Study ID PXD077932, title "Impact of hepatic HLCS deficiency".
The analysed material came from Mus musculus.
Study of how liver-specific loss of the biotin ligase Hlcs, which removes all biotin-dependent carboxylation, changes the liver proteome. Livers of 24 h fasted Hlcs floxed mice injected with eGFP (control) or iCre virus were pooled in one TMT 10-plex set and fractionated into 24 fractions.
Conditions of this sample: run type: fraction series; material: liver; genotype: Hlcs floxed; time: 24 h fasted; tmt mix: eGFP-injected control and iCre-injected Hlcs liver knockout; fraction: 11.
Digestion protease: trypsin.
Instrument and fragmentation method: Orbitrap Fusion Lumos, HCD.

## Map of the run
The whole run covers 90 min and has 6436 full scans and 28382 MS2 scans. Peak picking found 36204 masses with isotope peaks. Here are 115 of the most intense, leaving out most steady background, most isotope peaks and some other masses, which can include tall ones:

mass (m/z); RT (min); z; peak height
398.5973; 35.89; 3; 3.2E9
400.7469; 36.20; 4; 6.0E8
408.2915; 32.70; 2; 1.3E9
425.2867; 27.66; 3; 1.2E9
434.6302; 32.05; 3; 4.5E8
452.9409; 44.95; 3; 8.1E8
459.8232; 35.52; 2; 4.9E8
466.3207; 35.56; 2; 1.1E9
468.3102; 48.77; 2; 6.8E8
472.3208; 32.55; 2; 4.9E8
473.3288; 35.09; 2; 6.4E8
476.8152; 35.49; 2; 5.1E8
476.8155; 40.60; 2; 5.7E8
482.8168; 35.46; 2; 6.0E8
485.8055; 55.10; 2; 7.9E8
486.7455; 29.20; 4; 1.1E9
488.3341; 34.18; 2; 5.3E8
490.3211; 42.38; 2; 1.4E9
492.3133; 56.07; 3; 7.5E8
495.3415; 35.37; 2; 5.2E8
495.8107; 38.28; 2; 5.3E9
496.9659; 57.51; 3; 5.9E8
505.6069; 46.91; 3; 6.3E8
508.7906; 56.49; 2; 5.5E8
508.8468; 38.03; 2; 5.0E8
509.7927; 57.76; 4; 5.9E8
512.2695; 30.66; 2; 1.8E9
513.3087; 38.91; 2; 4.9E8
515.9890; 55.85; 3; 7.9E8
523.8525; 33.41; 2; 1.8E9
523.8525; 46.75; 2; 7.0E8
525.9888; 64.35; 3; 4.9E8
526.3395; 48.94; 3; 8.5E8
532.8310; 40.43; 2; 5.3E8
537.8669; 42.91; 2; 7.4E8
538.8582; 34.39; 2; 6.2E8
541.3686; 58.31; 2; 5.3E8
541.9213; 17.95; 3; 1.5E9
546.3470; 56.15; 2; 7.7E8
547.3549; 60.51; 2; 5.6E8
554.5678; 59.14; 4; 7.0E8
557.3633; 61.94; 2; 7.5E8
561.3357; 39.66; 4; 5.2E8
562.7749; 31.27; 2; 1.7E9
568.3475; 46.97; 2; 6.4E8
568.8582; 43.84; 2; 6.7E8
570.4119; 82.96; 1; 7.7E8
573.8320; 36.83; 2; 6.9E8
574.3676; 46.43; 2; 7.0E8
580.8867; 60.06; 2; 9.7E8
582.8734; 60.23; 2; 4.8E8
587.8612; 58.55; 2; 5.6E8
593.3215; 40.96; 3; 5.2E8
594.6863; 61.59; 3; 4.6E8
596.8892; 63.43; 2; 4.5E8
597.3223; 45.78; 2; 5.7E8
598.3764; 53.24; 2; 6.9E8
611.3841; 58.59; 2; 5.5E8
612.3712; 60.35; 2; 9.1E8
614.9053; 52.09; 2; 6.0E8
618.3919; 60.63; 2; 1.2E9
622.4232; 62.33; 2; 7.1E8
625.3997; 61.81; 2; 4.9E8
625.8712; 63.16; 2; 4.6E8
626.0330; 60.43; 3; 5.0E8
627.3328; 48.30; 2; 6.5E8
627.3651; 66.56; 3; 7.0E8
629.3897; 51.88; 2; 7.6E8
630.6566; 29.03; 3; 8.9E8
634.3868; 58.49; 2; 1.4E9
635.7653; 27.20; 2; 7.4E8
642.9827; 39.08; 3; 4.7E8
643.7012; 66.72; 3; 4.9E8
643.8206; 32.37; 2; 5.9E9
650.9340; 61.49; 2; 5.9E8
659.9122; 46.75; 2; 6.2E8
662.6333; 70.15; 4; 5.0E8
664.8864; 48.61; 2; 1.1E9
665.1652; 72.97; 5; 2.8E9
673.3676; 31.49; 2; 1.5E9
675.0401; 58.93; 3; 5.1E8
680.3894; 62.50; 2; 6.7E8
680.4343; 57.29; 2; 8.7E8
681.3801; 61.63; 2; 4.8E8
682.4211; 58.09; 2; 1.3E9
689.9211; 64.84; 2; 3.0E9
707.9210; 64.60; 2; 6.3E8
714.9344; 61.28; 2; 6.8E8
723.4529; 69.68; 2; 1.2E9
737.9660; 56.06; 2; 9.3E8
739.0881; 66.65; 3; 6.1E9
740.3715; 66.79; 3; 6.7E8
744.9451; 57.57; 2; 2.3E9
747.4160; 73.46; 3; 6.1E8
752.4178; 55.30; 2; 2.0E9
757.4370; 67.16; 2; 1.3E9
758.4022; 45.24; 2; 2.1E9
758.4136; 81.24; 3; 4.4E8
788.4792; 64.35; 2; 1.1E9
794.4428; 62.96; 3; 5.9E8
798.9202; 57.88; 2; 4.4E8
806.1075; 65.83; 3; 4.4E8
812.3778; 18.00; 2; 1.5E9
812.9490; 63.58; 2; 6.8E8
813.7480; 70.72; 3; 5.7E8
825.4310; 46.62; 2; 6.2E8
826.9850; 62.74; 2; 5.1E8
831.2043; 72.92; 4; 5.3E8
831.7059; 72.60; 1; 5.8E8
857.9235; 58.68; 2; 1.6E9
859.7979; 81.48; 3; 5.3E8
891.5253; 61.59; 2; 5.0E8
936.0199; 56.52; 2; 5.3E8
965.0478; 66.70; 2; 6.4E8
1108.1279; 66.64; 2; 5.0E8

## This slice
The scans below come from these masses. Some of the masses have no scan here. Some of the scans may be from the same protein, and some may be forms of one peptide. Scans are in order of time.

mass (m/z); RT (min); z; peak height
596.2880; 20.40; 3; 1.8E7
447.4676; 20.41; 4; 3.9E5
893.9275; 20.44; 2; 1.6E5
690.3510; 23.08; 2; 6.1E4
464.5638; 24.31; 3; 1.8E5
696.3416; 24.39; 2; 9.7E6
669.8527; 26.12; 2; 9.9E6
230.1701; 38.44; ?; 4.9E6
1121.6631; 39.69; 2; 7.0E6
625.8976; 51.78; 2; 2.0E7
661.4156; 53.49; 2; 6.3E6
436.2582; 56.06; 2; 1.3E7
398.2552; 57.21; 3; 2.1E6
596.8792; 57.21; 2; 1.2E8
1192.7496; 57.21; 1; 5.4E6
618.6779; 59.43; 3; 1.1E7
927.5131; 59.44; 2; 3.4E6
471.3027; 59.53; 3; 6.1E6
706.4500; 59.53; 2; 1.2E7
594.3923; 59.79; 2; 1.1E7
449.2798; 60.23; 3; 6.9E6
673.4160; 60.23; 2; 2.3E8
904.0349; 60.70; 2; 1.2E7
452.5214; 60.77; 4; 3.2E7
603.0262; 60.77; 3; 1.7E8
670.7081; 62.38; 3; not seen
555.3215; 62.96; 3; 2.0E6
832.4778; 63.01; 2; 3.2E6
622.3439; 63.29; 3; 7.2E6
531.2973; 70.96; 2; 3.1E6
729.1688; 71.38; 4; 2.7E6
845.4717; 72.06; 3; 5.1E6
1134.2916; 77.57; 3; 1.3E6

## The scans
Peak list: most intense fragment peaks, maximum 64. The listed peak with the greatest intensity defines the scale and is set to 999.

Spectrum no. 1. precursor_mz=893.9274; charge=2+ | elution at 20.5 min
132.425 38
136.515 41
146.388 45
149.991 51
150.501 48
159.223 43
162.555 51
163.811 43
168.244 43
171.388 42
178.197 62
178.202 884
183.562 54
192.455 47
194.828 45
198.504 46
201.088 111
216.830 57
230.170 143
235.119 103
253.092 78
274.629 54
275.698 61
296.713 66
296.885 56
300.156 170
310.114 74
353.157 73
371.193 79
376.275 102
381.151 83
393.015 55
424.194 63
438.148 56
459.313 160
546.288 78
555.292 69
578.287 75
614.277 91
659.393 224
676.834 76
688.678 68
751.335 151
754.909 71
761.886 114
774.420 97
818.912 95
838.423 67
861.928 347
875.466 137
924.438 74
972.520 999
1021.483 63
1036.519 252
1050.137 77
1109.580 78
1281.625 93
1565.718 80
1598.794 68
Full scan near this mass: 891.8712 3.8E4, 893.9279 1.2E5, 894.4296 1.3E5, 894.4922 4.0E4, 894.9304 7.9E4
Sequences that fit:
1. AEVAAGDHPTDAEM[Oxidation]K[TMT6plex] - confident
Protein: Peptidyl-prolyl cis-trans isomerase FKBP4 (Fkbp4, P30416)
Interpreted peaks:
201.088 b2+
230.170 tag ion
300.156 b3+
371.193 b4+
376.275 y1+
459.313 y2-CH4SO+
578.287 y8-H2O++
614.277 b7+
659.393 y4-CH4SO+
751.335 b8+
774.420 y5-CH4SO+
838.423 y5+
861.928 prec-CH4SO++
875.466 y6-CH4SO+
972.520 y7-CH4SO+
1036.519 y7+
1109.580 y8-CH4SO+
1281.625 y10-CH4SO+

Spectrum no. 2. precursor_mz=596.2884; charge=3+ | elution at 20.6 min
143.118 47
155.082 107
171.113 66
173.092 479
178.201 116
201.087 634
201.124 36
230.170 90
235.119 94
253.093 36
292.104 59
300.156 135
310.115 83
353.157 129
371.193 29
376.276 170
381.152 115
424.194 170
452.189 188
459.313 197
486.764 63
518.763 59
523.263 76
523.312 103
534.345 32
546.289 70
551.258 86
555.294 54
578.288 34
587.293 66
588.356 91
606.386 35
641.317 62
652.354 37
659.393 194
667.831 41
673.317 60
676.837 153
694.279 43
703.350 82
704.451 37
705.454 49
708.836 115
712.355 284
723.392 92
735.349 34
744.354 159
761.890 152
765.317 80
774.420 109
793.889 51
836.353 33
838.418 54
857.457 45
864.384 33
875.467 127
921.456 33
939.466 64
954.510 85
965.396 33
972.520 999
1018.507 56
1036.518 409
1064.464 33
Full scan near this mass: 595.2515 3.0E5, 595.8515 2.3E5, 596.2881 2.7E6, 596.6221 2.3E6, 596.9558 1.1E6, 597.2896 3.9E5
Same neutral mass as scan 1, in a different charge state and at about the same time. The peaks in common include scan 1's b2+, b3+, b4+, y1+, y5+ and y7+.
Sequences that fit:
1. AEVAAGDHPTDAEM[Oxidation]K[TMT6plex] - confident
Protein: Peptidyl-prolyl cis-trans isomerase FKBP4 (Fkbp4, P30416)
Interpreted peaks:
173.092 a2+
201.087 b2+
230.170 tag ion
300.156 b3+
310.115 internal-GDH
371.193 b4+
376.276 y1+
381.152 internal-AGDH
459.313 y2-CH4SO+
486.764 y7-CH4SO++
518.763 y7++
523.312 y2+
555.294 y8-CH4SO++
578.288 y8-H2O++
587.293 y8++
588.356 y3-CH4SO+
641.317 y10-CH4SO++
652.354 y3+
659.393 y4-CH4SO+
673.317 y10++
676.837 y11-CH4SO++
708.836 y11++
712.355 y12-CH4SO++
723.392 y4+
735.349 y12-H2O++
744.354 y12++
761.890 y13-CH4SO++
774.420 y5-CH4SO+
793.889 y13++
838.418 y5+
875.467 y6-CH4SO+
921.456 y6-H2O+
939.466 y6+
972.520 y7-CH4SO+
1018.507 y7-H2O+
1036.518 y7+
1064.464 b11+

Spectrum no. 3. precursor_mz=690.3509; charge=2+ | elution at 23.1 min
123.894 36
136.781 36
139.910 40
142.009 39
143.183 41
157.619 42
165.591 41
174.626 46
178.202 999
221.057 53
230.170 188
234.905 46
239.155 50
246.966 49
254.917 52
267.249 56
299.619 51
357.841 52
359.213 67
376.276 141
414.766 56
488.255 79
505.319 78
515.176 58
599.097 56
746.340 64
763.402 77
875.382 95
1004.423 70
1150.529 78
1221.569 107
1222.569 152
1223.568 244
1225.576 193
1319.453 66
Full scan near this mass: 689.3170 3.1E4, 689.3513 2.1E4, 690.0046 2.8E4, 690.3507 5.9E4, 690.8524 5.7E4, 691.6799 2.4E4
Sequences that fit:
1. [TMT6plex]-EEEEEEK[TMT6plex] - confident
Protein: Endoplasmin (Hsp90b1, P08113) (or a close relative)
Interpreted peaks:
230.170 tag ion
359.213 b1+
376.276 y1+
488.255 b2+
505.319 y2+
746.340 b4+
763.402 y4+
875.382 b5+
1004.423 b6+

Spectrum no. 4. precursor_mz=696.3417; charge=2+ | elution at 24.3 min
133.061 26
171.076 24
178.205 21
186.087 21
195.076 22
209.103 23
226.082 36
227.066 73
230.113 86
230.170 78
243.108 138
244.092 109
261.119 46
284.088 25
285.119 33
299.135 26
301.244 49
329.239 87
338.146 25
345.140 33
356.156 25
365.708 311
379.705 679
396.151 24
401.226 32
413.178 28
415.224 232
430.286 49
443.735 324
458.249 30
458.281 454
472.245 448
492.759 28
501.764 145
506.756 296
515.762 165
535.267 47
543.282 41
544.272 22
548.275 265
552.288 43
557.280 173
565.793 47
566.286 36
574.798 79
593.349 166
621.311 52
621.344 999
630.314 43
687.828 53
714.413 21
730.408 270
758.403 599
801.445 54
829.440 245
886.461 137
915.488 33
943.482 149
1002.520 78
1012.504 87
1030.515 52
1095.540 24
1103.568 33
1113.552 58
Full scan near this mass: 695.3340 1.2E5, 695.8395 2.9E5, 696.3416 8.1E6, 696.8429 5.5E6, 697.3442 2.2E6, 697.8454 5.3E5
Sequences that fit:
1. [TMT6plex]-VEYHAGGSTQN - confident
Protein: Adenosine kinase (Adk, P55264)
Interpreted peaks:
133.061 y1+
186.087 internal-AGG
209.103 internal-HA
230.113 internal-TQ
230.170 tag ion
243.108 y2-H2O+
244.092 y2-NH3+
261.119 y2+
301.244 a1+
329.239 b1+
345.140 y3-NH3+
415.224 b5++
430.286 a2+
443.735 b6++
458.281 b2+
472.245 b7++
506.756 b8-H2O++
515.762 b8++
557.280 b9-H2O++
566.286 b9++
593.349 a3+
621.311 b10-H2O++
621.344 b3+
630.314 b10++
687.828 prec-NH3++
730.408 a4+
758.403 b4+
801.445 a5+
829.440 b5+
886.461 b6+
915.488 a7+
943.482 b7+
1002.520 a8+
1012.504 b8-H2O+
1030.515 b8+
1113.552 b9-H2O+

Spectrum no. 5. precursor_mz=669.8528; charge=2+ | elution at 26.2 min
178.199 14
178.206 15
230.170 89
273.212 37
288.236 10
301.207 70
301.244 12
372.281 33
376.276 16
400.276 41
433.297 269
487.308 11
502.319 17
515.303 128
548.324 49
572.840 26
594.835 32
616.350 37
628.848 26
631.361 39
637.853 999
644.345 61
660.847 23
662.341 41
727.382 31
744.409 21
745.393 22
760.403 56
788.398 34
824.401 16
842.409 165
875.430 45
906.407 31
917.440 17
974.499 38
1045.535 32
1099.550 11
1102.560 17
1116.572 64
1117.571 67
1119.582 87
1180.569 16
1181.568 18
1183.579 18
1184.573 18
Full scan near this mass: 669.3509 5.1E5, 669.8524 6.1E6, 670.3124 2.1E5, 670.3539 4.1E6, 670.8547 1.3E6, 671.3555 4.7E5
Sequences that fit:
1. [TMT6plex]-AVDEM[Oxidation]N[Deamidated]GK[TMT6plex] - confident
Protein: Polyadenylate-binding protein 1 (Pabpc1, P29341)
Interpreted peaks:
230.170 tag ion
273.212 a1+
301.207 b1+
372.281 a2+
376.276 y1+
400.276 b2+
433.297 y2+
487.308 a3+
515.303 b3+
548.324 y3+
616.350 a4+
631.361 y4-CH4SO+
637.853 prec-CH4SO++
644.345 b4+
660.847 prec-H2O++
727.382 b5-CH4SO+
760.403 y5-CH4SO+
824.401 y5+
842.409 b6-CH4SO+
875.430 y6-CH4SO+
906.407 b6+
974.499 y7-CH4SO+

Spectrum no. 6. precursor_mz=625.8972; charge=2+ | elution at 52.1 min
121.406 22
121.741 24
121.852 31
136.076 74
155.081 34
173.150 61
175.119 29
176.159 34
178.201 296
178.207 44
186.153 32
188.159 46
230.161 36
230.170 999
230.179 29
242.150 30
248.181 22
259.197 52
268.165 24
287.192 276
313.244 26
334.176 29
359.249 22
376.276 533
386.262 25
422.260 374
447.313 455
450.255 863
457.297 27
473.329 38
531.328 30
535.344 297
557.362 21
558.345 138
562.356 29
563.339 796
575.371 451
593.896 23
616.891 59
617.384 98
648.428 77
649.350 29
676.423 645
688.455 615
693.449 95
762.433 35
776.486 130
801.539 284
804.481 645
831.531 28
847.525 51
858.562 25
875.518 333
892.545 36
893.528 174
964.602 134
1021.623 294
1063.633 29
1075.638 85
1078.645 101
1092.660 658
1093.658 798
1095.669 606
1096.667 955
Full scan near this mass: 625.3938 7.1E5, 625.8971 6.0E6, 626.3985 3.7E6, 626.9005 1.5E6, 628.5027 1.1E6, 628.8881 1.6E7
Sequences that fit:
1. [TMT6plex]-GYILQAK[TMT6plex] - confident
Protein: Glutamate--cysteine ligase regulatory subunit (Gclm, O09172)
Interpreted peaks:
136.076 imm Y
230.170 tag ion
242.150 internal-LQ
259.197 a1+
287.192 b1+
359.249 y1-NH3+
376.276 y1+
422.260 a2+
447.313 y2+
450.255 b2+
535.344 a3+
557.362 y3-H2O+
558.345 y3-NH3+
563.339 b3+
575.371 y3+
616.891 prec-H2O++
617.384 prec-NH3++
648.428 a4+
676.423 b4+
688.455 y4+
776.486 a5+
801.539 y5+
804.481 b5+
847.525 a6+
875.518 b6+
964.602 y6+

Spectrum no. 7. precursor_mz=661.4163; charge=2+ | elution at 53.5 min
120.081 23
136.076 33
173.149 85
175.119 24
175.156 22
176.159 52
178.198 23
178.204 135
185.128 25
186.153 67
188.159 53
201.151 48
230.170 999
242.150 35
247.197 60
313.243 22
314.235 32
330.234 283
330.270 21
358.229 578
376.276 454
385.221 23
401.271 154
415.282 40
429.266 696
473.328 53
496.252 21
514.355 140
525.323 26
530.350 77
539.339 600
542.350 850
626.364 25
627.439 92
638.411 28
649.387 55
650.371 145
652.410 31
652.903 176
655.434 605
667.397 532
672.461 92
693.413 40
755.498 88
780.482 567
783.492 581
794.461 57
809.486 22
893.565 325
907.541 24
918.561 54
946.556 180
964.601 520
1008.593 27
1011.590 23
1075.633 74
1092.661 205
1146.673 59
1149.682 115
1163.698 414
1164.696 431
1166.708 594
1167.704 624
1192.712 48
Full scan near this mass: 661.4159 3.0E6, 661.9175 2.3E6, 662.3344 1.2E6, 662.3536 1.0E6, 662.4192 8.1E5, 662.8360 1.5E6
Sequences that fit:
1. [TMT6plex]-QALLQYK[TMT6plex] - confident
Protein: Peptidyl-prolyl cis-trans isomerase FKBP4 (Fkbp4, P30416)
Interpreted peaks:
136.076 imm Y
185.128 internal-AL
230.170 tag ion
242.150 internal-LQ
330.234 a1+
358.229 b1+
376.276 y1+
401.271 a2+
429.266 b2+
514.355 a3+
525.323 b3-NH3+
539.339 y2+
542.350 b3+
627.439 a4+
638.411 b4-NH3+
649.387 y3-H2O+
650.371 y3-NH3+
652.410 prec-H2O++
652.903 prec-NH3++
655.434 b4+
667.397 y3+
755.498 a5+
780.482 y4+
783.492 b5+
893.565 y5+
918.561 a6+
946.556 b6+
964.601 y6+

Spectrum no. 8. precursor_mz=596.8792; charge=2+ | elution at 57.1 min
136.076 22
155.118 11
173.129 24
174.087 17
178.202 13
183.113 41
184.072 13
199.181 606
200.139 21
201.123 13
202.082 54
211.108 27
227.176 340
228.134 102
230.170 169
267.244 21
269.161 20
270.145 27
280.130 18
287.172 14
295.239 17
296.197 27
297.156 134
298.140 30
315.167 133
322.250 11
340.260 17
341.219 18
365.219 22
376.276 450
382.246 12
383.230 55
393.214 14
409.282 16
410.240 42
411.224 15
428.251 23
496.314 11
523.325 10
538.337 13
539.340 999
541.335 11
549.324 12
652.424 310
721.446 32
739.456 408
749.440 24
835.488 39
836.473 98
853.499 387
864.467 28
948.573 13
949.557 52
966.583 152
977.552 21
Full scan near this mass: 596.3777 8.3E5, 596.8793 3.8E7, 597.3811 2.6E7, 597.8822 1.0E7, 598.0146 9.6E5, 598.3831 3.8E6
Sequences that fit:
1. LIINSLYK[TMT6plex] - confident
Protein: Endoplasmin (Hsp90b1, P08113)
Interpreted peaks:
136.076 imm Y
173.129 internal-SL-CO
174.087 internal-NS-CO
183.113 internal-SL-H2O
184.072 internal-NS-H2O
199.181 a2+
200.139 internal-IN-CO
201.123 internal-SL
202.082 internal-NS
227.176 b2+
228.134 internal-IN
230.170 tag ion
297.156 internal-INS-H2O
315.167 internal-INS
322.250 b3-H2O+
340.260 b3+
341.219 internal-IIN
376.276 y1+
428.251 internal-IINS
523.325 b5-H2O+
539.340 y2+
541.335 b5+
652.424 y3+
721.446 y4-H2O+
739.456 y4+
835.488 y5-H2O+
836.473 y5-NH3+
853.499 y5+
948.573 y6-H2O+
949.557 y6-NH3+
966.583 y6+

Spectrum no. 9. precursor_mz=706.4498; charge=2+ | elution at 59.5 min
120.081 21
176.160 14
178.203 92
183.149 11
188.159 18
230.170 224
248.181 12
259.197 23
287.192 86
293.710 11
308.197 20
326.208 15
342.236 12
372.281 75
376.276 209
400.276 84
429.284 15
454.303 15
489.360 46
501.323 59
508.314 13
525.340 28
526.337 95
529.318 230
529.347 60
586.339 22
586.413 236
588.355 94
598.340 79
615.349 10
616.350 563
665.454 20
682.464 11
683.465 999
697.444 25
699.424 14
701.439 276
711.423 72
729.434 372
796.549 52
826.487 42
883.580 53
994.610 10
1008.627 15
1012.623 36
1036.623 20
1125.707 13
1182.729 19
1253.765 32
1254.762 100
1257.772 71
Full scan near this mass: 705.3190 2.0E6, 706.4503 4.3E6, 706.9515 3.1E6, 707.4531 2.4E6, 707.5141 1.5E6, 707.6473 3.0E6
Sequences that fit:
1. [TMT6plex]-GLESLPPLK[TMT6plex] - confident
Protein: Methionine--tRNA ligase, cytoplasmic (Mars1, Q68FL6)
Interpreted peaks:
230.170 tag ion
259.197 a1+
287.192 b1+
308.197 internal-LPP
342.236 y4++
372.281 a2+
376.276 y1+
400.276 b2+
489.360 y2+
501.323 a3+
529.318 b3+
586.413 y3+
588.355 a4+
598.340 b4-H2O+
616.350 b4+
665.454 y4-H2O+
683.465 y4+
697.444 prec-H2O++
701.439 a5+
711.423 b5-H2O+
729.434 b5+
796.549 y5+
826.487 b6+
883.580 y6+
994.610 y7-H2O+
1008.627 a8+
1012.623 y7+
1036.623 b8+
1125.707 y8+

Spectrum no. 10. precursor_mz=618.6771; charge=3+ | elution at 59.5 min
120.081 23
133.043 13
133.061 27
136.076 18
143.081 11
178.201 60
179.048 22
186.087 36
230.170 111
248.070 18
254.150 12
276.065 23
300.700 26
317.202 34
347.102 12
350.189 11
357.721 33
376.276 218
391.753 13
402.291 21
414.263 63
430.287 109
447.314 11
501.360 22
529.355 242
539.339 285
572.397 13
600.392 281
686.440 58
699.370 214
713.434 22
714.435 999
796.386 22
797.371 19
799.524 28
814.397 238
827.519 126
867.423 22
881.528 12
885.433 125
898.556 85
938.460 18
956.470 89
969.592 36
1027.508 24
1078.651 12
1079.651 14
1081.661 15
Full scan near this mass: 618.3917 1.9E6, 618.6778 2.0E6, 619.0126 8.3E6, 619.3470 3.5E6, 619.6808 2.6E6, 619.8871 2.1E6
Sequences that fit:
1. [TMT6plex]-SLVANLAAAN[Deamidated]C[Carbamidomethyl]YK[TMT6plex] - confident
Protein: Adenosine kinase (Adk, P55264)
Interpreted peaks:
133.043 imm C(cam)
136.076 imm Y
143.081 internal-AA
186.087 internal-AN
230.170 tag ion
248.070 internal-N[Deamidated]C[Carbamidomethyl]-CO
276.065 internal-N[Deamidated]C[Carbamidomethyl]
317.202 b1+
347.102 internal-AN[Deamidated]C[Carbamidomethyl]
350.189 y3++
376.276 y1+
402.291 a2+
430.287 b2+
501.360 a3+
529.355 b3+
539.339 y2+
572.397 a4+
600.392 b4+
686.440 a5+
699.370 y3+
714.435 b5+
796.386 y4-H2O+
797.371 y4-NH3+
799.524 a6+
814.397 y4+
827.519 b6+
881.528 b7-NH3+
885.433 y5+
898.556 b7+
956.470 y6+
969.592 b8+
1027.508 y7+

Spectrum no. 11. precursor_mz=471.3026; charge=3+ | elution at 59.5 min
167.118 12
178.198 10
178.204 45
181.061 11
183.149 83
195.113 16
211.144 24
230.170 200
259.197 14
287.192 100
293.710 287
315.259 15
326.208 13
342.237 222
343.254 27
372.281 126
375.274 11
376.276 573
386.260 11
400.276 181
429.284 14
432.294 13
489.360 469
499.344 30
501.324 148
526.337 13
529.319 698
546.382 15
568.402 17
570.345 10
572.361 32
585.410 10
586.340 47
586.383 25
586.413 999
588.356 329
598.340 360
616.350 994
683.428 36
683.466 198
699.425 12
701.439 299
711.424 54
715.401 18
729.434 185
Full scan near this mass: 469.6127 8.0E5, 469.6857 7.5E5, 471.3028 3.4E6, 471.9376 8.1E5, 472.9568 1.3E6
Same neutral mass as scan 9, at another charge and at about the same time. The peaks in common include that scan's b3+, b4+, b5+, y1+, y2+, y3+, y4+ and y4++.
Sequences that fit:
1. [TMT6plex]-GLESLPPLK[TMT6plex] - confident
Protein: Methionine--tRNA ligase, cytoplasmic (Mars1, Q68FL6)
Interpreted peaks:
167.118 internal-PP-CO
183.149 internal-LP-CO
195.113 internal-PP
211.144 internal-LP
230.170 tag ion
259.197 a1+
287.192 b1+
293.710 y3++
342.237 y4++
372.281 a2+
376.276 y1+
400.276 b2+
489.360 y2+
501.324 a3+
529.319 b3+
568.402 y3-H2O+
586.413 y3+
588.356 a4+
598.340 b4-H2O+
616.350 b4+
683.466 y4+
701.439 a5+
711.424 b5-H2O+
729.434 b5+

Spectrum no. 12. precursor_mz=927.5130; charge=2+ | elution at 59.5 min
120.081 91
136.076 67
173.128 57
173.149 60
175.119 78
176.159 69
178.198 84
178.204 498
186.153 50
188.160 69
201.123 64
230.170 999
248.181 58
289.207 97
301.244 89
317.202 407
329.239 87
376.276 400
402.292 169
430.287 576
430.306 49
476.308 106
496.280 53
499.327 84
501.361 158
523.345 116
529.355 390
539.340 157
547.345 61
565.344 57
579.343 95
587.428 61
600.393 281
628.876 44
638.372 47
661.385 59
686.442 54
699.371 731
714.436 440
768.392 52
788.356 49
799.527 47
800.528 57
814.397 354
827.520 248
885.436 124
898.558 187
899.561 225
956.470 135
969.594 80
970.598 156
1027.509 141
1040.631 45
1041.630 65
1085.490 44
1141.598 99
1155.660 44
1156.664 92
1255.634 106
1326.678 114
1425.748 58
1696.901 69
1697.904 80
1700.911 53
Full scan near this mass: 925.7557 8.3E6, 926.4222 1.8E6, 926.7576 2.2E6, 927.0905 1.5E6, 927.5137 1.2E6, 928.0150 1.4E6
Same neutral mass as scan 10, in a different charge state and at about the same time. Recurring here: that scan's b8+, y1+, y2+, y3+, y4+, y5+, y6+ and y7+.
Sequences that fit:
1. [TMT6plex]-SLVANLAAAN[Deamidated]C[Carbamidomethyl]YK[TMT6plex] - confident
Protein: Adenosine kinase (Adk, P55264)
Interpreted peaks:
136.076 imm Y
230.170 tag ion
289.207 a1+
317.202 b1+
376.276 y1+
402.292 a2+
430.287 b2+
501.361 a3+
529.355 b3+
539.340 y2+
600.393 b4+
686.442 a5+
699.371 y3+
714.436 b5+
799.527 a6+
814.397 y4+
827.520 b6+
885.436 y5+
898.558 b7+
956.470 y6+
969.594 b8+
1027.509 y7+
1040.631 b9+
1155.660 b10+

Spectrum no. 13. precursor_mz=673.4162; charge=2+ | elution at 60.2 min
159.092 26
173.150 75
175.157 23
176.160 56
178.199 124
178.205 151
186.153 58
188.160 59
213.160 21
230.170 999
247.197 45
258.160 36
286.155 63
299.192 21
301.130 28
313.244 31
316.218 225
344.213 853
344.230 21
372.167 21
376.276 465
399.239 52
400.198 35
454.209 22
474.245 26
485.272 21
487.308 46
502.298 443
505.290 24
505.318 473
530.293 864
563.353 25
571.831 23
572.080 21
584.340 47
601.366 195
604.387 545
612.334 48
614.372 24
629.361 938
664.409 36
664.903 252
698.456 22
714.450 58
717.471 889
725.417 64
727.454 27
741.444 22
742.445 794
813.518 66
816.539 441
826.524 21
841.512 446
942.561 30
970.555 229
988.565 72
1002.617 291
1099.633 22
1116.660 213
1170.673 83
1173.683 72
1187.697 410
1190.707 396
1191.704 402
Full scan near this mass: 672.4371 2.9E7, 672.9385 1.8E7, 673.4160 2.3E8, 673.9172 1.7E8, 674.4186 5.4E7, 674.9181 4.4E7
Sequences that fit:
1. [TMT6plex]-NWVLVEK[TMT6plex] - confident
Protein: Adenosine kinase (Adk, P55264)
Interpreted peaks:
159.092 imm W
213.160 internal-VL
230.170 tag ion
258.160 internal-WV-CO
286.155 internal-WV
316.218 a1+
344.213 b1+
376.276 y1+
399.239 internal-WVL
487.308 y2-H2O+
502.298 a2+
505.318 y2+
530.293 b2+
601.366 a3+
604.387 y3+
612.334 b3-NH3+
629.361 b3+
664.409 prec-H2O++
664.903 prec-NH3++
714.450 a4+
717.471 y4+
725.417 b4-NH3+
742.445 b4+
813.518 a5+
816.539 y5+
841.512 b5+
942.561 a6+
970.555 b6+
1002.617 y6+

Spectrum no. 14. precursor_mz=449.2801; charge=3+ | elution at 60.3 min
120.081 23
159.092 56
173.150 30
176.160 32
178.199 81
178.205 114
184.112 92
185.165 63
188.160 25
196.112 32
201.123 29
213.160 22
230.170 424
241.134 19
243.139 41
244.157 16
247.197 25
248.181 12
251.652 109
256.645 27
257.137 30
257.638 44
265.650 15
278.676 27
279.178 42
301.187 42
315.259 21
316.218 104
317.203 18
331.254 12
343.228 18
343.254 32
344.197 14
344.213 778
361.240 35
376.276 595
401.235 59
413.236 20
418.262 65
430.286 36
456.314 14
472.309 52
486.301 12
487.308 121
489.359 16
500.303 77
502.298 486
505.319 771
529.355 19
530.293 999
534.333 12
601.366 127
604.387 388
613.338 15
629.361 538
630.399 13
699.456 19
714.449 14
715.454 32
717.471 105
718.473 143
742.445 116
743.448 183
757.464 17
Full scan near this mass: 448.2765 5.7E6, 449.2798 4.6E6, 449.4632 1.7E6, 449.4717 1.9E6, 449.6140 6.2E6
The same neutral mass as scan 13, in a different charge state and at about the same time. Recurring here: that scan's b1+, b2+, b3+, b4+, y1+, y2+, y3+ and y4+.
Sequences that fit:
1. [TMT6plex]-NWVLVEK[TMT6plex] - confident
Protein: Adenosine kinase (Adk, P55264)
Interpreted peaks:
159.092 imm W
185.165 internal-VL-CO
213.160 internal-VL
230.170 tag ion
244.157 y2-H2O++
316.218 a1+
344.213 b1+
376.276 y1+
487.308 y2-H2O+
502.298 a2+
505.319 y2+
530.293 b2+
601.366 a3+
604.387 y3+
629.361 b3+
699.456 y4-H2O+
714.449 a4+
717.471 y4+
742.445 b4+

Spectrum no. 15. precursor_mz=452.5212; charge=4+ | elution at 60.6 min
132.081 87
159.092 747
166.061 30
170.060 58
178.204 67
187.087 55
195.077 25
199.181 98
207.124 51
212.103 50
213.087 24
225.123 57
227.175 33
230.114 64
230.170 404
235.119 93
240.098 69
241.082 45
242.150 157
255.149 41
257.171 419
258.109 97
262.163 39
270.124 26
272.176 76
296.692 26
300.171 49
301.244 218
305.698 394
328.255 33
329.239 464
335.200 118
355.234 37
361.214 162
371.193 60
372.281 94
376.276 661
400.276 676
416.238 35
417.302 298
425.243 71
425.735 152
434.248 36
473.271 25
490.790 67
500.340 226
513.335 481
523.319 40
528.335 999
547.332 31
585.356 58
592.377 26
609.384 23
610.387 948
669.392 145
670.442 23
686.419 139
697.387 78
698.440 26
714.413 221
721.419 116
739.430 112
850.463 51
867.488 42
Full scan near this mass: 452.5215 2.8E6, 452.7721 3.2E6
Sequences that fit:
1. [TMT6plex]-VAQWLIQEPHK[TMT6plex] - confident
Protein: Adenosine kinase (Adk, P55264)
Interpreted peaks:
159.092 imm W
199.181 internal-LI-CO
207.124 internal-PH-CO
227.175 internal-LI
230.114 internal-QE-CO
230.170 tag ion
235.119 internal-PH
240.098 internal-QE-H2O
242.150 internal-IQ
257.171 y2++
258.109 internal-QE
272.176 internal-WL-CO
300.171 internal-WL
301.244 a1+
305.698 y3++
329.239 b1+
355.234 internal-LIQ
361.214 y4-H2O++
371.193 internal-IQE
372.281 a2+
376.276 y1+
400.276 b2+
425.243 y5-H2O++
425.735 y5-NH3++
434.248 y5++
490.790 y6++
500.340 a3+
513.335 y2+
528.335 b3+
547.332 y7++
592.377 y3-H2O+
610.387 y3+
686.419 a4+
697.387 b4-NH3+
714.413 b4+
721.419 y4-H2O+
739.430 y4+
850.463 y5-NH3+
867.488 y5+

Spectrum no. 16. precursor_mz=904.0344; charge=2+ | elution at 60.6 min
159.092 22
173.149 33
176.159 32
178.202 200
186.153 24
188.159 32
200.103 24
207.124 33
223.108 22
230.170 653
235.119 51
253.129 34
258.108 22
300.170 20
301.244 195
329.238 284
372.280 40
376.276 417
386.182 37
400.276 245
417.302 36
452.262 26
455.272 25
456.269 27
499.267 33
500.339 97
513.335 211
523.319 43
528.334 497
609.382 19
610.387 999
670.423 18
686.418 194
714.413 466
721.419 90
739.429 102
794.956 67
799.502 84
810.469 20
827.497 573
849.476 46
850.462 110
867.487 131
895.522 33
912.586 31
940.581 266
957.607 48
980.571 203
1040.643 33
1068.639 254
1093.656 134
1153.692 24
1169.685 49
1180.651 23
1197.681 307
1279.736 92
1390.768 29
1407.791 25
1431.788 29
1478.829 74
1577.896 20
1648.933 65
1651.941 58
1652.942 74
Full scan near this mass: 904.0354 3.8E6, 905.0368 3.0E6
The same neutral mass as scan 15, at another charge and at about the same time. Recurring here: that scan's b2+, b3+, b4+, y1+, y2+, y3+, y4+ and y5+.
Sequences that fit:
1. [TMT6plex]-VAQWLIQEPHK[TMT6plex] - confident
Protein: Adenosine kinase (Adk, P55264)
Interpreted peaks:
159.092 imm W
200.103 internal-AQ
207.124 internal-PH-CO
230.170 tag ion
235.119 internal-PH
258.108 internal-QE
300.170 internal-WL
301.244 a1+
329.238 b1+
372.280 a2+
376.276 y1+
386.182 internal-AQW
400.276 b2+
499.267 internal-AQWL
500.339 a3+
513.335 y2+
528.334 b3+
610.387 y3+
686.418 a4+
714.413 b4+
721.419 y4-H2O+
739.429 y4+
799.502 a5+
810.469 b5-NH3+
827.497 b5+
849.476 y5-H2O+
850.462 y5-NH3+
867.487 y5+
895.522 prec-NH3++
912.586 a6+
940.581 b6+
980.571 y6+
1040.643 a7+
1068.639 b7+
1093.656 y7+
1169.685 a8+
1180.651 b8-NH3+
1197.681 b8+
1279.736 y8+
1390.768 y9-NH3+
1407.791 y9+
1431.788 b10+
1478.829 y10+

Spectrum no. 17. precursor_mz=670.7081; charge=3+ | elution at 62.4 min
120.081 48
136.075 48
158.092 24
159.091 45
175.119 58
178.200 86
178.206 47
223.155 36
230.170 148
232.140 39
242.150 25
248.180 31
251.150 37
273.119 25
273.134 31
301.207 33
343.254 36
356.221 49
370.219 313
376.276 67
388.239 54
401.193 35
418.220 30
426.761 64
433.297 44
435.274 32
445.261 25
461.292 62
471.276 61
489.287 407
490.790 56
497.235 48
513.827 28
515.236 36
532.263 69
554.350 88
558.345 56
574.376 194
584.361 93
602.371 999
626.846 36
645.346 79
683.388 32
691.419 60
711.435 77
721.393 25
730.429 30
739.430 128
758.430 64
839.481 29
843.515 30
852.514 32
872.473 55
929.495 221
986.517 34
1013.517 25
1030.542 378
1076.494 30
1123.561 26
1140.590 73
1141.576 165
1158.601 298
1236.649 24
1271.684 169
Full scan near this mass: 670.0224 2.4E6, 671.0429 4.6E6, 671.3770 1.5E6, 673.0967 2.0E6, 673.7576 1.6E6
Sequences that fit:
1. [TMT6plex]-ASTLHLQTGNLLNWGR - confident
Protein: Glutamate--cysteine ligase regulatory subunit (Gclm, O09172)
Interpreted peaks:
158.092 y1-NH3+
159.091 imm W
175.119 y1+
223.155 internal-LH-CO
230.170 tag ion
232.140 y2+
242.150 internal-LQ
251.150 internal-LH
273.119 internal-TGN
301.207 b1+
370.219 b5++
388.239 b2+
401.193 y3-NH3+
418.220 y3+
426.761 b6++
461.292 a3+
471.276 b3-H2O+
489.287 b3+
490.790 b7++
515.236 y4-NH3+
532.263 y4+
574.376 a4+
584.361 b4-H2O+
602.371 b4+
626.846 b10++
645.346 y5+
683.388 b11++
711.435 a5+
739.430 b5+
758.430 y6+
852.514 b6+
872.473 y7+
929.495 y8+
1013.517 y9-NH3+
1030.542 y9+
1140.590 y10-H2O+
1141.576 y10-NH3+
1158.601 y10+
1271.684 y11+

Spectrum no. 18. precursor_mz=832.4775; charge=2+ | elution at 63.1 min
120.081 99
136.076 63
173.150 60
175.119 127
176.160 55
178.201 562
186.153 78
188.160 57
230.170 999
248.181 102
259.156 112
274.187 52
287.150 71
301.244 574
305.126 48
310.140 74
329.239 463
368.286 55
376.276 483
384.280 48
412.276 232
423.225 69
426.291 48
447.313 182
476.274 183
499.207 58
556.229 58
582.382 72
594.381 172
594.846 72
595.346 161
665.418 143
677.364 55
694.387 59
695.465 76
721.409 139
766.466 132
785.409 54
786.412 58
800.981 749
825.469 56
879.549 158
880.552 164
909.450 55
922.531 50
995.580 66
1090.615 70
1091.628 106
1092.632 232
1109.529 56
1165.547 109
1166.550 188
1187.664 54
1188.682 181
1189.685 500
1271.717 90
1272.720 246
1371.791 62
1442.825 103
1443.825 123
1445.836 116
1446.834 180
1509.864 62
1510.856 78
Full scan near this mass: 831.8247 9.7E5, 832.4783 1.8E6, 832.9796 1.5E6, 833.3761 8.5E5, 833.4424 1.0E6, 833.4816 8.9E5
Sequences that fit:
1. [TMT6plex]-VM[Oxidation]PPDLTAFAK[TMT6plex] - confident
Protein: Glutamate--cysteine ligase regulatory subunit (Gclm, O09172)
Interpreted peaks:
120.081 imm F
230.170 tag ion
301.244 a1+
310.140 internal-PPD
329.239 b1+
376.276 y1+
412.276 b2-CH4SO+
423.225 internal-PPDL
447.313 y2+
476.274 b2+
594.381 y3+
594.846 y9++
665.418 y4+
721.409 b5-CH4SO+
766.466 y5+
785.409 b5+
879.549 y6+
880.552 y6+ isotope
1091.628 y8+
1188.682 y9+
1271.717 y10-CH4SO+

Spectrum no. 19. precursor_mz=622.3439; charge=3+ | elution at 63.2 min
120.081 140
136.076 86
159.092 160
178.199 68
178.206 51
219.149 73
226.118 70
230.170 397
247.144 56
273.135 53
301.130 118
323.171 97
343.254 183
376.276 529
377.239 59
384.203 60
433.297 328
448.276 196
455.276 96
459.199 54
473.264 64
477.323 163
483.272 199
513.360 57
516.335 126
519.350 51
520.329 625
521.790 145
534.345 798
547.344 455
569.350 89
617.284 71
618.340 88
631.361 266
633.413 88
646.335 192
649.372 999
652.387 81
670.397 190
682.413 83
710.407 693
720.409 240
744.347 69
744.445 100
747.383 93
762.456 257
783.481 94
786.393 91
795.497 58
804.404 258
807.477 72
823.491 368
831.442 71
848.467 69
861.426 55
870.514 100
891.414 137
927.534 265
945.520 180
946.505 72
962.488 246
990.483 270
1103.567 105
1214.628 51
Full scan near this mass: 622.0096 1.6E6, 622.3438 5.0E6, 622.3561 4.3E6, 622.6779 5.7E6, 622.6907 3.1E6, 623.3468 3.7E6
Sequences that fit:
1. VFVHYTGWLLDGTK[TMT6plex] - confident
Protein: Peptidyl-prolyl cis-trans isomerase FKBP4 (Fkbp4, P30416)
Interpreted peaks:
120.081 imm F
136.076 imm Y
159.092 imm W
219.149 a2+
230.170 tag ion
247.144 b2+
273.135 internal-HY-CO
301.130 internal-HY
376.276 y1+
384.203 internal-FVH
455.276 a4+
459.199 internal-HYTG
477.323 y2+
483.272 b4+
516.335 y3-H2O+
534.345 y3+
618.340 a5+
631.361 y4-H2O+
646.335 b5+
649.372 y4+
744.445 y5-H2O+
747.383 b6+
762.456 y5+
786.393 b7-H2O+
804.404 b7+
962.488 a8+
990.483 b8+
1103.567 b9+

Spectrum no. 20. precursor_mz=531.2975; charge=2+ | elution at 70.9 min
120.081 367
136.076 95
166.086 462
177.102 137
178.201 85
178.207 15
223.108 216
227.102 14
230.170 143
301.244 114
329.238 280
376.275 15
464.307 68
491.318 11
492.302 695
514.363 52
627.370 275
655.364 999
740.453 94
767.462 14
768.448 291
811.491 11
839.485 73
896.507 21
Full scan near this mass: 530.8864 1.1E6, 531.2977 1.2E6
Sequences that fit:
1. [TMT6plex]-VYYIAGF - confident
Protein: Adenosine kinase (Adk, P55264)
Interpreted peaks:
120.081 imm F
136.076 imm Y
166.086 y1+
223.108 y2+
230.170 tag ion
301.244 a1+
329.238 b1+
464.307 a2+
492.302 b2+
627.370 a3+
655.364 b3+
740.453 a4+
768.448 b4+
811.491 a5+
839.485 b5+
896.507 b6+

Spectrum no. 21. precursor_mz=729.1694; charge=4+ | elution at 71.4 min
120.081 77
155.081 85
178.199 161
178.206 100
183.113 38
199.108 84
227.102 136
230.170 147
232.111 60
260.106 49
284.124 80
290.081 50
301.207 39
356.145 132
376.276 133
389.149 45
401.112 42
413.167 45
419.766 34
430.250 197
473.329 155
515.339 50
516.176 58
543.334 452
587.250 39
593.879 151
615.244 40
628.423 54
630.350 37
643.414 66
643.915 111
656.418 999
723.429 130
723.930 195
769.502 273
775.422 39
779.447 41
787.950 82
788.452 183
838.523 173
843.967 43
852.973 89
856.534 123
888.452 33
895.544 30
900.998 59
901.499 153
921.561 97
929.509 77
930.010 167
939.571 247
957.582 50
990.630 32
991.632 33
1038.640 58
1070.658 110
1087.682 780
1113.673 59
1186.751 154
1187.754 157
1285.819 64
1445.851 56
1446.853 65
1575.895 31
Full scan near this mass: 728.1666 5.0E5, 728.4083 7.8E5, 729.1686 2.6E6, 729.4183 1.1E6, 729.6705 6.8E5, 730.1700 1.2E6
Sequences that fit:
1. [TMT6plex]-AELLISTVGPEEC[Carbamidomethyl]VVPFLTRPK[TMT6plex] - confident
Protein: Methionine--tRNA ligase, cytoplasmic (Mars1, Q68FL6)
Interpreted peaks:
120.081 imm F
155.081 internal-GP
199.108 internal-PE-CO
227.102 internal-PE
230.170 tag ion
232.111 internal-C[Carbamidomethyl]V-CO
260.106 internal-C[Carbamidomethyl]V
284.124 internal-GPE
290.081 internal-EC[Carbamidomethyl]
301.207 b1+
356.145 internal-PEE
376.276 y1+
389.149 internal-EC[Carbamidomethyl]V
413.167 internal-GPEE
430.250 b2+
473.329 y2+
515.339 a3+
516.176 internal-PEEC[Carbamidomethyl]
543.334 b3+
593.879 y8++
615.244 internal-PEEC[Carbamidomethyl]V
628.423 a4+
643.414 y9++
656.418 b4+
723.429 y10++
723.930 y10++ isotope
769.502 b5+
787.950 y11++
838.523 b6-H2O+
856.534 b6+
900.998 y13++
929.509 y14++
930.010 y14++ isotope
939.571 b7-H2O+
957.582 b7+
990.630 y6+
991.632 y6+ isotope
1038.640 b8-H2O+
1070.658 y7-NH3+
1087.682 y7+
1113.673 b9+
1186.751 y8+
1187.754 y8+ isotope
1285.819 y9+
1445.851 y10+
1446.853 y10+ isotope

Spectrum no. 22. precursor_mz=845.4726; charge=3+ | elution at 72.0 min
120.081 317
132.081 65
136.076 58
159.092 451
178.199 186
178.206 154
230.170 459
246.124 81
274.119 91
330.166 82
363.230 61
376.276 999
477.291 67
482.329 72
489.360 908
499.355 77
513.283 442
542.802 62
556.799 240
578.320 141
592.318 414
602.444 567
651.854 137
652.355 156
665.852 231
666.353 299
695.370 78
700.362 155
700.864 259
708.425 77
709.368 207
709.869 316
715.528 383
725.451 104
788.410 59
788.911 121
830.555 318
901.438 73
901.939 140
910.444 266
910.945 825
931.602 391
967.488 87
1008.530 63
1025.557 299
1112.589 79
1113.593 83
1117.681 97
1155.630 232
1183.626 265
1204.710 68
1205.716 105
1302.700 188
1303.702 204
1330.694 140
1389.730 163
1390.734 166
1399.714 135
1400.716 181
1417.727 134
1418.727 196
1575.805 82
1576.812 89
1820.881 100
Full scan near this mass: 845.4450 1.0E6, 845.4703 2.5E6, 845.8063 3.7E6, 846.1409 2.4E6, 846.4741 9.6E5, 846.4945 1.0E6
Sequences that fit:
1. [TMT6plex]-IRPEGQDSAFSWTDLLIK[TMT6plex] - confident
Protein: Methionine--tRNA ligase, cytoplasmic (Mars1, Q68FL6)
Interpreted peaks:
120.081 imm F
159.092 imm W
230.170 tag ion
246.124 internal-SW-CO
274.119 internal-SW
330.166 internal-TDL
363.230 b4++
376.276 y1+
482.329 b2-NH3+
489.360 y2+
499.355 b2+
513.283 b7++
556.799 b8++
592.318 b9++
602.444 y3+
665.852 b10++
666.353 b10++ isotope
700.362 b11-H2O++
700.864 b11-H2O++ isotope
708.425 b4-NH3+
709.368 b11++
709.869 b11++ isotope
715.528 y4+
725.451 b4+
830.555 y5+
901.438 b14-H2O++
901.939 b14-NH3++
910.444 b14++
931.602 y6+
1008.530 b7-NH3+
1025.557 b7+
1112.589 b8+
1113.593 b8+ isotope
1117.681 y7+
1155.630 a9+
1183.626 b9+
1204.710 y8+
1302.700 a10+
1303.702 a10+ isotope
1330.694 b10+
1389.730 a11+
1390.734 a11+ isotope
1399.714 b11-H2O+
1400.716 b11-H2O+ isotope
1417.727 b11+
1418.727 b11+ isotope

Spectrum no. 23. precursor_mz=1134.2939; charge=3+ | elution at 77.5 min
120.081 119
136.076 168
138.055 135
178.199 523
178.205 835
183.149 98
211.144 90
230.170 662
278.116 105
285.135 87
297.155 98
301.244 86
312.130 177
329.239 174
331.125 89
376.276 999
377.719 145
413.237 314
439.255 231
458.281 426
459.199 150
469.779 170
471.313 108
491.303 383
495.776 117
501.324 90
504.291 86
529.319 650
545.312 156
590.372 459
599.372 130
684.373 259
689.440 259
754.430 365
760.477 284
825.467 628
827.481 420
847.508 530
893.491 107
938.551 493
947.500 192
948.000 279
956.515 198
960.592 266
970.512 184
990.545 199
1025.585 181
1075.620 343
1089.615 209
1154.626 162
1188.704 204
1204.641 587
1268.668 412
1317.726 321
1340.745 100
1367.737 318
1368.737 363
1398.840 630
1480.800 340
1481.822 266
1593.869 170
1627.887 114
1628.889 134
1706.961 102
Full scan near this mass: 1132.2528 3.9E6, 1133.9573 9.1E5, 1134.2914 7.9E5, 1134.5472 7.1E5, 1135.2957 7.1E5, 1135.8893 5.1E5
Sequences that fit:
1. [TMT6plex]-VEAPQALSENVLFGM[Oxidation]GNPLLDISAVVDK[TMT6plex] - probable
Protein: Adenosine kinase (Adk, P55264)
Interpreted peaks:
120.081 imm F
183.149 internal-PL-CO
211.144 internal-PL
230.170 tag ion
297.155 internal-APQ
301.244 a1+
329.239 b1+
331.125 internal-SEN
376.276 y1+
439.255 internal-PLLD
458.281 b2+
491.303 y2+
501.324 a3+
529.319 b3+
590.372 y3+
689.440 y4+
754.430 b5+
760.477 y5+
825.467 b6+
847.508 y6+
938.551 b7+
960.592 y7+
1025.585 b8+
1075.620 y8+
1154.626 b9+
1188.704 y9+
1268.668 b10+
1367.737 b11+
1368.737 b11+ isotope
1398.840 y11+
1627.887 b13+
1628.889 b13+ isotope

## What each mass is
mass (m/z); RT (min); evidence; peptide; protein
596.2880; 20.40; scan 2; AEVAAGDHPTDAEM[Oxidation]K[TMT6plex]; Fkbp4
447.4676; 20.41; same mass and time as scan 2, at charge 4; AEVAAGDHPTDAEM[Oxidation]K[TMT6plex]; Fkbp4
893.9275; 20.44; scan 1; AEVAAGDHPTDAEM[Oxidation]K[TMT6plex]; Fkbp4
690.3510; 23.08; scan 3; [TMT6plex]-EEEEEEK[TMT6plex]; Hsp90b1 (or a close relative)
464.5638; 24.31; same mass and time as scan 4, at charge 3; [TMT6plex]-VEYHAGGSTQN; Adk
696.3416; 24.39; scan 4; [TMT6plex]-VEYHAGGSTQN; Adk
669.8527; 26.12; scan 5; [TMT6plex]-AVDEM[Oxidation]N[Deamidated]GK[TMT6plex]; Pabpc1
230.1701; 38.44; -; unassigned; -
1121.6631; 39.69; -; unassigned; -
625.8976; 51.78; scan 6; [TMT6plex]-GYILQAK[TMT6plex]; Gclm
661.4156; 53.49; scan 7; [TMT6plex]-QALLQYK[TMT6plex]; Fkbp4
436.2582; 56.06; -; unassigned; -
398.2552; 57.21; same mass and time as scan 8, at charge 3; LIINSLYK[TMT6plex]; Hsp90b1
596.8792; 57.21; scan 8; LIINSLYK[TMT6plex]; Hsp90b1
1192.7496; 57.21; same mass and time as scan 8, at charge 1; LIINSLYK[TMT6plex]; Hsp90b1
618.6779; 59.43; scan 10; [TMT6plex]-SLVANLAAAN[Deamidated]C[Carbamidomethyl]YK[TMT6plex]; Adk
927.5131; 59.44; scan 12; [TMT6plex]-SLVANLAAAN[Deamidated]C[Carbamidomethyl]YK[TMT6plex]; Adk
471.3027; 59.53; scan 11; [TMT6plex]-GLESLPPLK[TMT6plex]; Mars1
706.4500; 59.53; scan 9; [TMT6plex]-GLESLPPLK[TMT6plex]; Mars1
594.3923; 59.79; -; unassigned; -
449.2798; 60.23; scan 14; [TMT6plex]-NWVLVEK[TMT6plex]; Adk
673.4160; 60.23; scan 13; [TMT6plex]-NWVLVEK[TMT6plex]; Adk
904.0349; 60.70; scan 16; [TMT6plex]-VAQWLIQEPHK[TMT6plex]; Adk
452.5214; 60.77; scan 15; [TMT6plex]-VAQWLIQEPHK[TMT6plex]; Adk
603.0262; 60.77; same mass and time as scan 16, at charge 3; [TMT6plex]-VAQWLIQEPHK[TMT6plex]; Adk
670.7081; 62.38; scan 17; [TMT6plex]-ASTLHLQTGNLLNWGR; Gclm
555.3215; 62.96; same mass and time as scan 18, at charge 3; [TMT6plex]-VM[Oxidation]PPDLTAFAK[TMT6plex]; Gclm
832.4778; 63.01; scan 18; [TMT6plex]-VM[Oxidation]PPDLTAFAK[TMT6plex]; Gclm
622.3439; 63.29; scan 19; VFVHYTGWLLDGTK[TMT6plex]; Fkbp4
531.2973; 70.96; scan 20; [TMT6plex]-VYYIAGF; Adk
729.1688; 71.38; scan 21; [TMT6plex]-AELLISTVGPEEC[Carbamidomethyl]VVPFLTRPK[TMT6plex]; Mars1
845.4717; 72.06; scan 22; [TMT6plex]-IRPEGQDSAFSWTDLLIK[TMT6plex]; Mars1
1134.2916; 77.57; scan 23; [TMT6plex]-VEAPQALSENVLFGM[Oxidation]GNPLLDISAVVDK[TMT6plex]; Adk

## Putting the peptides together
- Scans 1, 2, 7 and 19: 3 peptides of Peptidyl-prolyl cis-trans isomerase FKBP4 (Fkbp4, P30416). These scans cover residues 53-66, 288-294 and 427-441 of its 458 residues.
- Scans 3 and 8: 2 peptides of Endoplasmin (Hsp90b1, P08113). These scans cover residues 88-95 and 313-319 of its 802 residues. 1 of the peptides could also come from a close relative.
- Scans 4, 10, 12, 13, 14, 15, 16, 20 and 23: 6 peptides of Adenosine kinase (Adk, P55264). These scans cover residues 14-41, 74-84, 88-98, 149-161, 171-177 and 180-186 of its 361 residues.
- Scans 6, 17 and 18: 3 peptides of Glutamate--cysteine ligase regulatory subunit (Gclm, O09172). These scans cover residues 15-30, 195-205 and 264-270 of its 274 residues.
- Scans 9, 11, 21 and 22: 3 peptides of Methionine--tRNA ligase, cytoplasmic (Mars1, Q68FL6). These scans cover residues 26-47, 245-253 and 626-643 of its 902 residues.